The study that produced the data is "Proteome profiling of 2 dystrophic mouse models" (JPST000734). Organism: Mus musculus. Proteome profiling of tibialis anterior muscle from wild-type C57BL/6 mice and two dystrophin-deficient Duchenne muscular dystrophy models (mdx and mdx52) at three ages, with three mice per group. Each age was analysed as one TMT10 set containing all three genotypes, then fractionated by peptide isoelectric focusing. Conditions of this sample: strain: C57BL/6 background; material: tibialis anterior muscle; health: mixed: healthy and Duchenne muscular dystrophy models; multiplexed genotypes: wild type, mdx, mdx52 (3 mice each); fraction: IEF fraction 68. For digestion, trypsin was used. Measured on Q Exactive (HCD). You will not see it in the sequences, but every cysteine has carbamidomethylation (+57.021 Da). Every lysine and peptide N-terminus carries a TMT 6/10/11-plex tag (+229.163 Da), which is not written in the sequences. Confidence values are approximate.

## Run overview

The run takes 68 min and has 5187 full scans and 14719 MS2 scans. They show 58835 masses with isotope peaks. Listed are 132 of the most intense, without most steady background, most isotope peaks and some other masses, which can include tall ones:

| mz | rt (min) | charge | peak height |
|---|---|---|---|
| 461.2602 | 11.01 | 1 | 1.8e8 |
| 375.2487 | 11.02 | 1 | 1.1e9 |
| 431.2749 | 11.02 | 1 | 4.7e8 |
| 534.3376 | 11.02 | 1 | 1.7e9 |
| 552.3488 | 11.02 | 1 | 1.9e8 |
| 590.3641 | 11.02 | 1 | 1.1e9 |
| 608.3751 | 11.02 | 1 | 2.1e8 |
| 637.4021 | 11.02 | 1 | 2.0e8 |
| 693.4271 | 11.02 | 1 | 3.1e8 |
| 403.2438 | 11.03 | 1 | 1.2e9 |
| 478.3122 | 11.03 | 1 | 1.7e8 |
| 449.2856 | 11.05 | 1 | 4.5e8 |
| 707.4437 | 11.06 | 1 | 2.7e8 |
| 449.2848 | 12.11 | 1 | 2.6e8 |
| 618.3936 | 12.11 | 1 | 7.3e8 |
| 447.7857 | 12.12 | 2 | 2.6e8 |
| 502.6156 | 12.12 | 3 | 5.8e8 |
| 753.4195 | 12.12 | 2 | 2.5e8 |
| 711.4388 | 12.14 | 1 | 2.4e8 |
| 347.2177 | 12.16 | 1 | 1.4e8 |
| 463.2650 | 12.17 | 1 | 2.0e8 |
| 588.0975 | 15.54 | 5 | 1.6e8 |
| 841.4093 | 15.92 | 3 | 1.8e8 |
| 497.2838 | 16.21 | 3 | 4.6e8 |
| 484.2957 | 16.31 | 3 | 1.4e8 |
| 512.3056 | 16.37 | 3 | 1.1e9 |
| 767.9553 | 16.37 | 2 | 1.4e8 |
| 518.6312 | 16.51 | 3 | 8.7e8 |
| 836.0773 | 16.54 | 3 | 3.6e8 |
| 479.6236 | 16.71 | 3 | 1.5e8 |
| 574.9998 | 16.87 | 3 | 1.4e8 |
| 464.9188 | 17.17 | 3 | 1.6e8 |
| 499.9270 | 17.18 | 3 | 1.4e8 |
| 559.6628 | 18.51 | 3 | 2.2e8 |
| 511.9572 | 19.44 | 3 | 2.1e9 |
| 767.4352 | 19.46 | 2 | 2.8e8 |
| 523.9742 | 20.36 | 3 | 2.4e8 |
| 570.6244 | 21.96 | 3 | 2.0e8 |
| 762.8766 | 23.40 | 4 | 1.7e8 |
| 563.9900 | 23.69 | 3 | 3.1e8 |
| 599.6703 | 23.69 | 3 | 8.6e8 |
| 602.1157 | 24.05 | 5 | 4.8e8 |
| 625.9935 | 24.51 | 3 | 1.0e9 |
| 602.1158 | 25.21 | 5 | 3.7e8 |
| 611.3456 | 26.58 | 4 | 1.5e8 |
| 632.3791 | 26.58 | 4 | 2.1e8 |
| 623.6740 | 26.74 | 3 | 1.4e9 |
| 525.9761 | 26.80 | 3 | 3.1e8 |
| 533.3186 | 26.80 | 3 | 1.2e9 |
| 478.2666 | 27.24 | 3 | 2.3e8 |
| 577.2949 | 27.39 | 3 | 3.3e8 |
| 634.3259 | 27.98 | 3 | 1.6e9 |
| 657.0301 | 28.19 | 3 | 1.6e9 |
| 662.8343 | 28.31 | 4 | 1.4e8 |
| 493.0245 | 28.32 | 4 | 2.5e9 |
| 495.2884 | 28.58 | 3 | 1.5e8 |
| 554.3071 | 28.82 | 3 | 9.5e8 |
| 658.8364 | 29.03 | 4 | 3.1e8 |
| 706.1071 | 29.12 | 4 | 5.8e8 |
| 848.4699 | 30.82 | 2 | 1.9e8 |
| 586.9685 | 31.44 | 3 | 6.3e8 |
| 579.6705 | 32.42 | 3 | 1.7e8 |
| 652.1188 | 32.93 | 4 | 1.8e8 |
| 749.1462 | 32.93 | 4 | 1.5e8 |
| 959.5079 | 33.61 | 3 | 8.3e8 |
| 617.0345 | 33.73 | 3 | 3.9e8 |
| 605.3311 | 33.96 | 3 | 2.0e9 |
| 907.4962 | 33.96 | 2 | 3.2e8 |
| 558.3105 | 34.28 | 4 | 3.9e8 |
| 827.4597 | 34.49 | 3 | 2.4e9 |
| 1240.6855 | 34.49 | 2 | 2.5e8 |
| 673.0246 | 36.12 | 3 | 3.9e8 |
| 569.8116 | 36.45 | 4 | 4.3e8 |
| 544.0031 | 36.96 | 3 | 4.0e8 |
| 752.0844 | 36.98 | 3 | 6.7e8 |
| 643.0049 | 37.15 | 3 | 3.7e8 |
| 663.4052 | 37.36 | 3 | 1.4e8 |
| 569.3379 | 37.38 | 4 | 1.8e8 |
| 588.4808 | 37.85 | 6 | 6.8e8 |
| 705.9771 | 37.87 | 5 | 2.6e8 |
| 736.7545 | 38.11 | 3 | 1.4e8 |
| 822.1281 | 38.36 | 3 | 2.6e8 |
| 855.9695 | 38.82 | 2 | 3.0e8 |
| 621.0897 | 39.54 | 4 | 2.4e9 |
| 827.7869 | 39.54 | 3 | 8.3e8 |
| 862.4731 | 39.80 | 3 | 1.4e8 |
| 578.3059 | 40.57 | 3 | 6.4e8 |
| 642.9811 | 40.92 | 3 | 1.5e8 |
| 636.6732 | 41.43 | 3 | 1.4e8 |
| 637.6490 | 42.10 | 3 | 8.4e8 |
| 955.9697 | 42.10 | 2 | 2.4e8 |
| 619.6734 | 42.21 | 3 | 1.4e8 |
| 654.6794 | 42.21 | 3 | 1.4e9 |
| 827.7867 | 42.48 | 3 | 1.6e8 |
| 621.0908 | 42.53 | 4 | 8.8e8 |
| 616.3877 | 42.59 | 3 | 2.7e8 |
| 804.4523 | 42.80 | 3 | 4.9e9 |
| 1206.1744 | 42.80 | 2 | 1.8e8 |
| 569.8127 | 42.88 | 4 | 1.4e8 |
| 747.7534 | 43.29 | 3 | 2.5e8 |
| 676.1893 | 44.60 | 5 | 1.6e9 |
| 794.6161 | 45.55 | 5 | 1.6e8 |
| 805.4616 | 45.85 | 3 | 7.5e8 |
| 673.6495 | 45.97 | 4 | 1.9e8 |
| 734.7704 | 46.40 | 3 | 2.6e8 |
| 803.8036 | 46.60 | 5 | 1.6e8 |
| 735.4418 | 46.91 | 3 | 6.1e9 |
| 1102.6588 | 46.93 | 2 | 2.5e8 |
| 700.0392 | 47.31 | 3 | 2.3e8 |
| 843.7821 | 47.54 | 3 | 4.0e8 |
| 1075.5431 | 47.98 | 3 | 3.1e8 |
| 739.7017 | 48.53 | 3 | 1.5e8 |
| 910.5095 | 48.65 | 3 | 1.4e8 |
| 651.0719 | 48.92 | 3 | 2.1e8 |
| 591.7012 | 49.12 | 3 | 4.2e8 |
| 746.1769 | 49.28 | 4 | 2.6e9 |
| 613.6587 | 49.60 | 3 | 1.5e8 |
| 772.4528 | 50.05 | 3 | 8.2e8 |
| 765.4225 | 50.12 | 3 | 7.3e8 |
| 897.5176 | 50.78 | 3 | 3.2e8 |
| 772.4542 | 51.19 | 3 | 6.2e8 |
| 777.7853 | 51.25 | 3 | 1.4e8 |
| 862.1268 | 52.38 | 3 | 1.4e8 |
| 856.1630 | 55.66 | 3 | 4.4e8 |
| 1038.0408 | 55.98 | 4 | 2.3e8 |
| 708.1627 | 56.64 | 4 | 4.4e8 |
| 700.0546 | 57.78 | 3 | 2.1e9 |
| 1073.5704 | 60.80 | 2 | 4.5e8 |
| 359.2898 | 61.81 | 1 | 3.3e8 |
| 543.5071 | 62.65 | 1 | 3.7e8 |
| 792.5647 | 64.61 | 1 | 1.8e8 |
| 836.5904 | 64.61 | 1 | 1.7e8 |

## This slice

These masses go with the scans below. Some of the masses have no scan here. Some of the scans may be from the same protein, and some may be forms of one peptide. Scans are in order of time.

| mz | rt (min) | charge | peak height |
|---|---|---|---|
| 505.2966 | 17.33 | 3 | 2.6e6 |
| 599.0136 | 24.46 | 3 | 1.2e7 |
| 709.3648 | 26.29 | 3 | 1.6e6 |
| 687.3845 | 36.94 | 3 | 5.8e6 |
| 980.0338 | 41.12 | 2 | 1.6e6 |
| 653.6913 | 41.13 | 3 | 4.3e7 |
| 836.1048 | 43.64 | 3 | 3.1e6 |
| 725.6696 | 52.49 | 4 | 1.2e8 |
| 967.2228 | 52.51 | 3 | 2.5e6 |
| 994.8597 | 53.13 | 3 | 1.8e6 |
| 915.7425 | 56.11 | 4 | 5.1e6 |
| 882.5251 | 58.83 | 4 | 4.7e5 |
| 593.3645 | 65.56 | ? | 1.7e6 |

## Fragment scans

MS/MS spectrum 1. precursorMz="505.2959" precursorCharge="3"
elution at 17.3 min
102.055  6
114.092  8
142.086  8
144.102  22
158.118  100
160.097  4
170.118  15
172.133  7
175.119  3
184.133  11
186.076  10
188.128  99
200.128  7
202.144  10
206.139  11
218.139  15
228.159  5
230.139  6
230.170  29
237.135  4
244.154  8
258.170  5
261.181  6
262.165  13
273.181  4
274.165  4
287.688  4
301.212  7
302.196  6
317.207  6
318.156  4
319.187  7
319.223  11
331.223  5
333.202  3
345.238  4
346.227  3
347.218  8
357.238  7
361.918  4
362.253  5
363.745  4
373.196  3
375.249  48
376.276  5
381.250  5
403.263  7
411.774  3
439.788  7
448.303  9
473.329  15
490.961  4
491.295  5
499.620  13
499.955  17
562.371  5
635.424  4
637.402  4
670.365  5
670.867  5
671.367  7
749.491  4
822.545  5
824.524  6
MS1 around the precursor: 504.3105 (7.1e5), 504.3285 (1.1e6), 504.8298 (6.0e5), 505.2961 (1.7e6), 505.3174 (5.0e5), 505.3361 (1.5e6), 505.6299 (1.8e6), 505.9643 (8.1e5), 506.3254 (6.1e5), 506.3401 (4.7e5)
What each peak is: none made
Assignment: no confident match

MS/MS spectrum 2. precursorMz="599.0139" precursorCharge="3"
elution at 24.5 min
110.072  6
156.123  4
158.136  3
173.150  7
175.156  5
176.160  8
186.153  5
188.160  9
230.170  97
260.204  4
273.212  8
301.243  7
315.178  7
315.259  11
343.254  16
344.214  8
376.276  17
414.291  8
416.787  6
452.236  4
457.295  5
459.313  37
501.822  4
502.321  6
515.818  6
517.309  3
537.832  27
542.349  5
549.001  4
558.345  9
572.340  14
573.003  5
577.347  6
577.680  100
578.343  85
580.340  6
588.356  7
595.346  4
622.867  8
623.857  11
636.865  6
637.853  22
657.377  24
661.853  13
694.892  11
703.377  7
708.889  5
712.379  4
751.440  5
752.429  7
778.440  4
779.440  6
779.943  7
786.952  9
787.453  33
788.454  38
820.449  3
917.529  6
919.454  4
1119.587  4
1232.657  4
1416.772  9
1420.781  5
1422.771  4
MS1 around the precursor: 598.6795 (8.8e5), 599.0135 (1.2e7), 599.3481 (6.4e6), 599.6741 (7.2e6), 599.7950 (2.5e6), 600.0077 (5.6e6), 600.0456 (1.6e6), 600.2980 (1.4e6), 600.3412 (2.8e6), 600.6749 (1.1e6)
What each peak is: 376.276 (y1) | 343.254 (b1) | 414.291 (b2) | 542.349 (b3) | 657.377 (b4) | 572.340 (b6++) | 636.865 (b7++) | 459.313 (y2-CH4SO) | 588.356 (y3-CH4SO) | 315.259 (a1) | 577.680 (parent-CH4SO+++) | 230.170 (tag ion)
Assignment: LAQDKEEM(ox)K (90%)
Protein: Golgin subfamily A member 2 (Golga2, Q921M4)

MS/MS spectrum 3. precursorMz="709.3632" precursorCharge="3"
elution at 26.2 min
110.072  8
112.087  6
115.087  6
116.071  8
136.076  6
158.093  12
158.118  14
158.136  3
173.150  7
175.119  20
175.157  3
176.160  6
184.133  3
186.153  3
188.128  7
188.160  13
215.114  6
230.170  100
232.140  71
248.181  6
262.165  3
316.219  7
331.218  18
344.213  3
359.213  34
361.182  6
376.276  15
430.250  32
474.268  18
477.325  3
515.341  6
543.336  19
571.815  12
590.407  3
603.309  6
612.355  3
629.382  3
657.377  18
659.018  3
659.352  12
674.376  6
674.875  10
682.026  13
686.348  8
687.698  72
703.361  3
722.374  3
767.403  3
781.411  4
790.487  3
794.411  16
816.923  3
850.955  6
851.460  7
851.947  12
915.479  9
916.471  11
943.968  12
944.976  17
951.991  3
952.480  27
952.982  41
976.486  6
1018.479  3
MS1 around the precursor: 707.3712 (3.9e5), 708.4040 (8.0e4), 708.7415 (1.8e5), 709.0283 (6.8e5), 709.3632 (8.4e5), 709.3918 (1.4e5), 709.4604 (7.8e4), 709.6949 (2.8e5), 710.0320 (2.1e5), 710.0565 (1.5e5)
What each peak is: 175.119 (y1) | 232.140 (y2) | 361.182 (y3) | 474.268 (y4) | 603.309 (y5) | 359.213 (b1) | 430.250 (b2) | 543.336 (b3) | 657.377 (b4) | 1018.479 (b7) | 158.093 (y1-NH3) | 215.114 (y2-NH3) | 686.348 (y6-CH4SO) | 331.218 (a1) | 515.341 (a3) | 629.382 (a4) | 687.698 (parent-CH4SO+++) | 703.361 (parent-NH3+++) | 112.087 (imm. R-NH3) | 230.170 (tag ion)
Assignment: EALNSCNKM(ox)EIEGR via the M+1 peak (95%)
Protein: Nucleolin (Ncl, P09405)

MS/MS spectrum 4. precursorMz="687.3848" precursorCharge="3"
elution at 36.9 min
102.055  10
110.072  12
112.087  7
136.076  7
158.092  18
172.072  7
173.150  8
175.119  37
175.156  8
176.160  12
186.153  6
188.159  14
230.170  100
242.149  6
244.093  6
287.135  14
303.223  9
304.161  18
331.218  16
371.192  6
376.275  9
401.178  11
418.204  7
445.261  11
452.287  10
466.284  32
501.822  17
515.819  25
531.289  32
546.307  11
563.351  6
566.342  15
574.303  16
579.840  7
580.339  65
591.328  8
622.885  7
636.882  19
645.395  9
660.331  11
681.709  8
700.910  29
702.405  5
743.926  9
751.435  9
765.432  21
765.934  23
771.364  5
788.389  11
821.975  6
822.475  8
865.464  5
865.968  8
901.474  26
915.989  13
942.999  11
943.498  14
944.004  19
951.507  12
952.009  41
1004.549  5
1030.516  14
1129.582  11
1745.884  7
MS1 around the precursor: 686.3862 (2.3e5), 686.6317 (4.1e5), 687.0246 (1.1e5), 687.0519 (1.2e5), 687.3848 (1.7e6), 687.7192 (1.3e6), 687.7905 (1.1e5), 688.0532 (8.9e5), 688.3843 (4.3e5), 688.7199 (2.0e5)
What each peak is: none made
Assignment: none found

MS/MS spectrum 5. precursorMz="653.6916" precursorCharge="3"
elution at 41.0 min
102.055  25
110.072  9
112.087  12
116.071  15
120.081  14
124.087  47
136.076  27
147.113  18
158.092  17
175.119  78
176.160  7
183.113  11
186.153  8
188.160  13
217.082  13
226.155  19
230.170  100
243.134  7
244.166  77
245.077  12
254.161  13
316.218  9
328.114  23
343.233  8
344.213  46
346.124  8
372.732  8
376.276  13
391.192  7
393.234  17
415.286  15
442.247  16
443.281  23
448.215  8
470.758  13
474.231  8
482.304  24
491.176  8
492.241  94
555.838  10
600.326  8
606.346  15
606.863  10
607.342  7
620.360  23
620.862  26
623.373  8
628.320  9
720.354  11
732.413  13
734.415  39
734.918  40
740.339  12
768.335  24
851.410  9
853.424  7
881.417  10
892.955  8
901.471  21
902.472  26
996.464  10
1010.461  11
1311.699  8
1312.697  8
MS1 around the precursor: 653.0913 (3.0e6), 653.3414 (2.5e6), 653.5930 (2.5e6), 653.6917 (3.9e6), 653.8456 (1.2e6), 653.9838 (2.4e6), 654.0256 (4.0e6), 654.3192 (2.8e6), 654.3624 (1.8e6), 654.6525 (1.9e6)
What each peak is: 175.119 (y1) | 391.192 (y3) | 492.241 (y4) | 720.354 (y6) | 996.464 (y8) | 344.213 (b1) | 443.281 (b2) | 606.346 (b3) | 482.304 (b4++) | 555.838 (b5++) | 620.360 (b6++) | 734.415 (b8++) | 158.092 (y1-NH3) | 474.231 (y4-H2O) | 316.218 (a1) | 415.286 (a2) | 102.055 (imm. E) | 112.087 (imm. R-NH3) | 120.081 (imm. F) | 136.076 (imm. Y) | 230.170 (tag ion) | 620.862 (b6++ isotope) | 734.918 (b8++ isotope)
Assignment: NVYKFELDTSER (99%)
Protein: Dolichyl-diphosphooligosaccharide--protein glycosyltransferase subunit 2 (Rpn2, Q9DBG6)

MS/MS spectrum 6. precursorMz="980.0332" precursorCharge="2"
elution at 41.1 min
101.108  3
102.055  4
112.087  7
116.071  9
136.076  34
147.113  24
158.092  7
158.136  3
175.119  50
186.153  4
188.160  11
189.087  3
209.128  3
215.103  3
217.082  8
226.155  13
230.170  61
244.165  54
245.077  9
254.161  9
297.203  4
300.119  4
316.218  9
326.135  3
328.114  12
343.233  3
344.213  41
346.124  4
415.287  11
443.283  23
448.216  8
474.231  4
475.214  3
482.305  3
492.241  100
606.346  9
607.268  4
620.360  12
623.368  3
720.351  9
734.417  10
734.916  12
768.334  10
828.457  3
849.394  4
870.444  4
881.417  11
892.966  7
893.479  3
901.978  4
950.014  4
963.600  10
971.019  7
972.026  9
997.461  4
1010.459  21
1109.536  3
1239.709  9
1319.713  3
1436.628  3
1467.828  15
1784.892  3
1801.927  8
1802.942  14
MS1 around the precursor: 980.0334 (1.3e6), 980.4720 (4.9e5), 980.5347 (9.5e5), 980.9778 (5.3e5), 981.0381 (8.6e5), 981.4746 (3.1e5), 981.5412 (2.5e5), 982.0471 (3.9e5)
The same neutral mass as scan 5, in a different charge state and at about the same time. The peaks in common include that scan's b1, b2, b3, b6++, b8++, y1, y4 and y6.
What each peak is: 175.119 (y1) | 492.241 (y4) | 607.268 (y5) | 720.351 (y6) | 849.394 (y7) | 344.213 (b1) | 443.283 (b2) | 606.346 (b3) | 963.600 (b4) | 1239.709 (b6) | 620.360 (b6++) | 1467.828 (b8) | 734.417 (b8++) | 828.457 (b10++) | 892.966 (b11++) | 158.092 (y1-NH3) | 474.231 (y4-H2O) | 475.214 (y4-NH3) | 316.218 (a1) | 415.287 (a2) | 971.019 (parent-H2O++) | 189.087 (internal-TS) | 217.082 (internal-DT) | 102.055 (imm. E) | 112.087 (imm. R-NH3) | 136.076 (imm. Y) | 230.170 (tag ion) | 734.916 (b8++ isotope)
Assignment: NVYKFELDTSER (99%)
Protein: Dolichyl-diphosphooligosaccharide--protein glycosyltransferase subunit 2 (Rpn2, Q9DBG6)

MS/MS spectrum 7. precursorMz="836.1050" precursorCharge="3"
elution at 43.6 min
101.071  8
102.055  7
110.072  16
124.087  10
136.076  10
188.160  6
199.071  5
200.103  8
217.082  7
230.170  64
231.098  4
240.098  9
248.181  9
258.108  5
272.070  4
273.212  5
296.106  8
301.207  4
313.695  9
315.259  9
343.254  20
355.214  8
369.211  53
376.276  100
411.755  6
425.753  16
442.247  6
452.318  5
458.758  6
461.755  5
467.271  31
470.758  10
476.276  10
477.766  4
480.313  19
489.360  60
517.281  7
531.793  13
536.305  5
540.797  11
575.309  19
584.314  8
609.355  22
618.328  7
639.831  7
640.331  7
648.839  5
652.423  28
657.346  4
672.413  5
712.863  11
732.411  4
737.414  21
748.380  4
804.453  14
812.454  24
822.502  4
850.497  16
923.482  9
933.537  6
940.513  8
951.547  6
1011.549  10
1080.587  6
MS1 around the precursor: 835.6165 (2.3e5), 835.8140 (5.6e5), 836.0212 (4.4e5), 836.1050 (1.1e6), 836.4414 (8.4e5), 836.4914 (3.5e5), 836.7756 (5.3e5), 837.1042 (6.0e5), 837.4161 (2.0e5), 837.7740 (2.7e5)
What each peak is: 376.276 (y1) | 489.360 (y2) | 652.423 (y3) | 812.454 (y4) | 940.513 (y5) | 470.758 (y5++) | 1011.549 (y6) | 343.254 (b1) | 480.313 (b2) | 609.355 (b3) | 737.414 (b4) | 369.211 (b4++) | 850.497 (b5) | 425.753 (b5++) | 951.547 (b6) | 476.276 (b6++) | 1080.587 (b7) | 540.797 (b7++) | 584.314 (b8++) | 648.839 (b9++) | 712.863 (b10++) | 748.380 (b11++) | 923.482 (y5-NH3) | 933.537 (b6-H2O) | 467.271 (b6-H2O++) | 531.793 (b7-H2O++) | 575.309 (b8-H2O++) | 639.831 (b9-H2O++) | 315.259 (a1) | 452.318 (a2) | 822.502 (a5) | 199.071 (internal-ES-H2O) | 200.103 (internal-QA) | 217.082 (internal-ES) | 231.098 (internal-TE) | 240.098 (internal-EQ-H2O) | 258.108 (internal-EQ) | 101.071 (imm. Q) | 102.055 (imm. E) | 110.072 (imm. H) | 136.076 (imm. Y) | 230.170 (tag ion) | 640.331 (b9-H2O++ isotope)
Assignment: LHEQLTESEQAAQCYIK (99%)
Protein: Cell division cycle protein 23 homolog (Cdc23, Q8BGZ4)

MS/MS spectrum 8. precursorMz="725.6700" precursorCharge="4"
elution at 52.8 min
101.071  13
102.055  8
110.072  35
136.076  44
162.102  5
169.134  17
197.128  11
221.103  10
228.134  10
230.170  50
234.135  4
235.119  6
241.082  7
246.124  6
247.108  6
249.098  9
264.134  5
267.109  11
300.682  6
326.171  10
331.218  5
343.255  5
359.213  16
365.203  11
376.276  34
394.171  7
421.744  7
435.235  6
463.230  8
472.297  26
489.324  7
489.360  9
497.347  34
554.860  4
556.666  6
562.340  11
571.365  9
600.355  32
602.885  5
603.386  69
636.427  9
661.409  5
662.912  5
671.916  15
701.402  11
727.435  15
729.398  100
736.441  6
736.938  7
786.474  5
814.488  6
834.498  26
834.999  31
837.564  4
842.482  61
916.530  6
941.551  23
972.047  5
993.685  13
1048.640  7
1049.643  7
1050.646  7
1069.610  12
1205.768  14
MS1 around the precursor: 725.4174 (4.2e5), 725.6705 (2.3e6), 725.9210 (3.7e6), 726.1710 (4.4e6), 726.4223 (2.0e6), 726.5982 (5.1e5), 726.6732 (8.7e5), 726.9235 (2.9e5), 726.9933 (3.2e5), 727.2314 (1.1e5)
What each peak is: 376.276 (y1) | 489.360 (y2) | 636.427 (y3) | 993.685 (y4) | 497.347 (y4++) | 554.860 (y5++) | 1205.768 (y6) | 603.386 (y6++) | 671.916 (y7++) | 736.441 (y8++) | 834.498 (y10++) | 556.666 (y10+++) | 359.213 (b1) | 472.297 (b2) | 600.355 (b3) | 729.398 (b4) | 842.482 (b5) | 941.551 (b6) | 1069.610 (b7) | 662.912 (y7-H2O++) | 727.435 (y8-H2O++) | 331.218 (a1) | 701.402 (a4) | 814.488 (a5) | 169.134 (internal-PV-CO) | 197.128 (internal-PV) | 228.134 (internal-VQ) | 235.119 (internal-HP) | 249.098 (internal-EH-H2O) | 267.109 (internal-EH) | 326.171 (internal-PVE) | 463.230 (internal-PVEH) | 101.071 (imm. Q) | 102.055 (imm. E) | 110.072 (imm. H) | 136.076 (imm. Y) | 230.170 (tag ion) | 736.938 (y8++ isotope) | 834.999 (y10++ isotope)
Assignment: ELQELVQYPVEHPDKFLK (99%)
Protein: Transitional endoplasmic reticulum ATPase (Vcp, Q01853)

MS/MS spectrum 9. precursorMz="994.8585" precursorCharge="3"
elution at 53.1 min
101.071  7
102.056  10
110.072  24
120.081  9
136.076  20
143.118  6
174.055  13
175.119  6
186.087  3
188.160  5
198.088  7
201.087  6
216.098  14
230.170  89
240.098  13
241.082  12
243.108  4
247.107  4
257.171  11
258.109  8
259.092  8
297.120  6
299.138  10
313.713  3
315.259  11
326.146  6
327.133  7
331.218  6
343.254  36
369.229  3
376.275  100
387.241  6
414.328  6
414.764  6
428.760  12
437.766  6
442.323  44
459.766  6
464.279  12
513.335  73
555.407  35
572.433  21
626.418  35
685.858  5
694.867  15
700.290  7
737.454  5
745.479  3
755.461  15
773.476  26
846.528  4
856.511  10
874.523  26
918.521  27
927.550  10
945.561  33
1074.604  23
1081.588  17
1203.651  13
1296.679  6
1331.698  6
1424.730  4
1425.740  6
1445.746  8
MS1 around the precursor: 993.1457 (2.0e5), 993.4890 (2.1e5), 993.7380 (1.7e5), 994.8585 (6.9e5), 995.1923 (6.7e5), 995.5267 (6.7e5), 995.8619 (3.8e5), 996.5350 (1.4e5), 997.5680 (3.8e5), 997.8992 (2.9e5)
What each peak is: 376.275 (y1) | 513.335 (y2) | 257.171 (y2++) | 626.418 (y3) | 313.713 (y3++) | 755.461 (y4) | 918.521 (y5) | 459.766 (y5++) | 1081.588 (y6) | 1296.679 (y8) | 1424.730 (y10) | 343.254 (b1) | 442.323 (b2) | 555.407 (b3) | 773.476 (b4) | 874.523 (b5) | 945.561 (b6) | 1074.604 (b7) | 1203.651 (b8) | 1331.698 (b9) | 1445.746 (b11) | 737.454 (y4-H2O) | 369.229 (y4-H2O++) | 856.511 (b5-H2O) | 927.550 (b6-H2O) | 315.259 (a1) | 414.328 (a2) | 745.479 (a4) | 846.528 (a5) | 186.087 (internal-QG) | 198.088 (internal-SQ-H2O) | 201.087 (internal-AE) | 216.098 (internal-SQ) | 240.098 (internal-EQ-H2O) | 241.082 (internal-EE-H2O) | 243.108 (internal-QGG) | 258.109 (internal-EQ) | 259.092 (internal-EE) | 299.138 (internal-YY-CO) | 327.133 (internal-YY) | 101.071 (imm. Q) | 102.056 (imm. E) | 110.072 (imm. H) | 136.076 (imm. Y) | 230.170 (tag ion) | 1425.740 (y10 isotope)
Assignment: LVLW(diox)TAEEQGGIGASQYYELHK (90%)
Protein: Carboxypeptidase Q (Cpq, Q9WVJ3)

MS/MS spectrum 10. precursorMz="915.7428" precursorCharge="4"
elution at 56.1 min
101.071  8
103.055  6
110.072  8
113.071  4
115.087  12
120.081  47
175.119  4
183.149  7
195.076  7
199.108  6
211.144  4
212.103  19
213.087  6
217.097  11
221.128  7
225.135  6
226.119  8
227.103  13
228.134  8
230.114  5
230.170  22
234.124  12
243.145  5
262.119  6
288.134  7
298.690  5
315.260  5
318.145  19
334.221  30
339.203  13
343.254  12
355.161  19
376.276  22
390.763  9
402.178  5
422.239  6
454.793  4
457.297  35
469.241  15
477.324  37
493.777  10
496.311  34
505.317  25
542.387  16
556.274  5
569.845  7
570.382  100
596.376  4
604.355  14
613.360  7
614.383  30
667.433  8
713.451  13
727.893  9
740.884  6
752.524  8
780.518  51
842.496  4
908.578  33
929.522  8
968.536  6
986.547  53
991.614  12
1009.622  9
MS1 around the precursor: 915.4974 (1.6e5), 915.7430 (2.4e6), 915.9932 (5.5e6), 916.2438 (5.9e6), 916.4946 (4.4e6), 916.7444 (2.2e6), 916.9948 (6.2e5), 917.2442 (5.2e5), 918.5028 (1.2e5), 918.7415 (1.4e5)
What each peak is: 376.276 (y1) | 477.324 (y2) | 614.383 (y3) | 713.451 (y4) | 842.496 (y5) | 929.522 (y6) | 986.547 (y7) | 493.777 (y7++) | 343.254 (b1) | 457.297 (b2) | 570.382 (b3) | 667.433 (b4) | 780.518 (b5) | 908.578 (b6) | 1009.622 (b7) | 596.376 (y3-H2O) | 298.690 (y3-H2O++) | 968.536 (y7-H2O) | 991.614 (b7-H2O) | 315.260 (a1) | 542.387 (a3) | 752.524 (a5) | 183.149 (internal-LP-CO) | 199.108 (internal-PE-CO) | 211.144 (internal-LP) | 212.103 (internal-QT-H2O) | 227.103 (internal-PE) | 228.134 (internal-NL) | 230.114 (internal-QT) | 339.203 (internal-PIQ) | 355.161 (internal-PEQ) | 101.071 (imm. Q) | 110.072 (imm. H) | 120.081 (imm. F) | 230.170 (tag ion)
Assignment: INLPIQTFSALN(deam)FRETSPEQRGSEVHTK via the M+1 peak (60%); alternatively INLPIQTFSALNFRETSPEQ(deam)RGSEVHTK via the M+1 peak (15%); alternatively INLPIQTFSALNFRETSPEQRGSEVHTK via the M+2 peak (10%)
Either deamidation, or the instrument picked a heavier isotope.
Protein: Desmin (Des, P31001)

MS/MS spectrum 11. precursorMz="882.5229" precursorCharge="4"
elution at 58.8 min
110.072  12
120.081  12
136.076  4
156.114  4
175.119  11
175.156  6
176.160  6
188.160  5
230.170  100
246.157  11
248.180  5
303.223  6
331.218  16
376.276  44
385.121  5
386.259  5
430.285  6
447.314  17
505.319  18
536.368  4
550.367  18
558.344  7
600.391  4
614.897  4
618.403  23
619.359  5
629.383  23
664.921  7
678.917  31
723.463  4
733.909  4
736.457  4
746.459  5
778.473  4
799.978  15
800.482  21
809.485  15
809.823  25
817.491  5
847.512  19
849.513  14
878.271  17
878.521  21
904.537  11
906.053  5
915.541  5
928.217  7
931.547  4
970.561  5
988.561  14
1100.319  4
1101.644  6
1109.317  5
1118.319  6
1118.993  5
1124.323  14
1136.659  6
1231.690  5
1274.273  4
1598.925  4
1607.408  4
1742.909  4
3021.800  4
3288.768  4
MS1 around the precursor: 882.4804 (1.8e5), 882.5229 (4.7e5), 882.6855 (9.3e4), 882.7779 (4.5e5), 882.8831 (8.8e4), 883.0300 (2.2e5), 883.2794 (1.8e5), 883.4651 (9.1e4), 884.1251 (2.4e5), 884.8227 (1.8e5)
What each peak is: 376.276 (y1) | 505.319 (y2) | 618.403 (y3) | 746.459 (y4) | 817.491 (y5) | 931.547 (y6) | 988.561 (y7) | 1101.644 (y8) | 915.541 (y12++) | 331.218 (b1) | 430.285 (b2) | 558.344 (b3) | 629.383 (b4) | 550.367 (b6++) | 678.917 (b8++) | 799.978 (b10++) | 849.513 (b11++) | 906.053 (b12++) | 723.463 (b13+++) | 809.485 (b15+++) | 970.561 (b20+++) | 600.391 (y3-H2O) | 303.223 (a1) | 878.271 (parent-NH3++++) | 230.170 (tag ion) | 800.482 (b10++ isotope) | 809.823 (b15+++ isotope) | 878.521 (parent-NH3++++ isotope)
Assignment: TVQALKQEIEVLKEEIGNAQLEK (90%)
Protein: Kinectin (Ktn1, Q61595)

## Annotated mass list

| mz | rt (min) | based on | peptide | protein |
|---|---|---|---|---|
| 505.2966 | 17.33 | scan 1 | no label | - |
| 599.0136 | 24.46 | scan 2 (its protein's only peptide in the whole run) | LAQDKEEM(ox)K | Golga2 (rests on one peptide) |
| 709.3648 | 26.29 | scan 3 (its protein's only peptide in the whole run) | EALNSCNKM(ox)EIEGR via the M+1 peak | Ncl (rests on one peptide) |
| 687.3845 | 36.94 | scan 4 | no label | - |
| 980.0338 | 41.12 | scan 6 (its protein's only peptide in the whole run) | NVYKFELDTSER | Rpn2 (rests on one peptide) |
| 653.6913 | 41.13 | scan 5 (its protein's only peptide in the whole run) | NVYKFELDTSER | Rpn2 (rests on one peptide) |
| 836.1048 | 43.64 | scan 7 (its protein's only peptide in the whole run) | LHEQLTESEQAAQCYIK | Cdc23 (rests on one peptide) |
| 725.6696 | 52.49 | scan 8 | ELQELVQYPVEHPDKFLK | Vcp |
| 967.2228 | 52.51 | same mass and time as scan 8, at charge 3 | ELQELVQYPVEHPDKFLK | Vcp |
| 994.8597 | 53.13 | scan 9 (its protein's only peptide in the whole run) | LVLW(diox)TAEEQGGIGASQYYELHK | Cpq (rests on one peptide) |
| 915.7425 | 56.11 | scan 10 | INLPIQTFSALN(deam)FRETSPEQRGSEVHTK via the M+1 peak (uncertain) | Des |
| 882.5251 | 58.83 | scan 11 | TVQALKQEIEVLKEEIGNAQLEK | Ktn1 |
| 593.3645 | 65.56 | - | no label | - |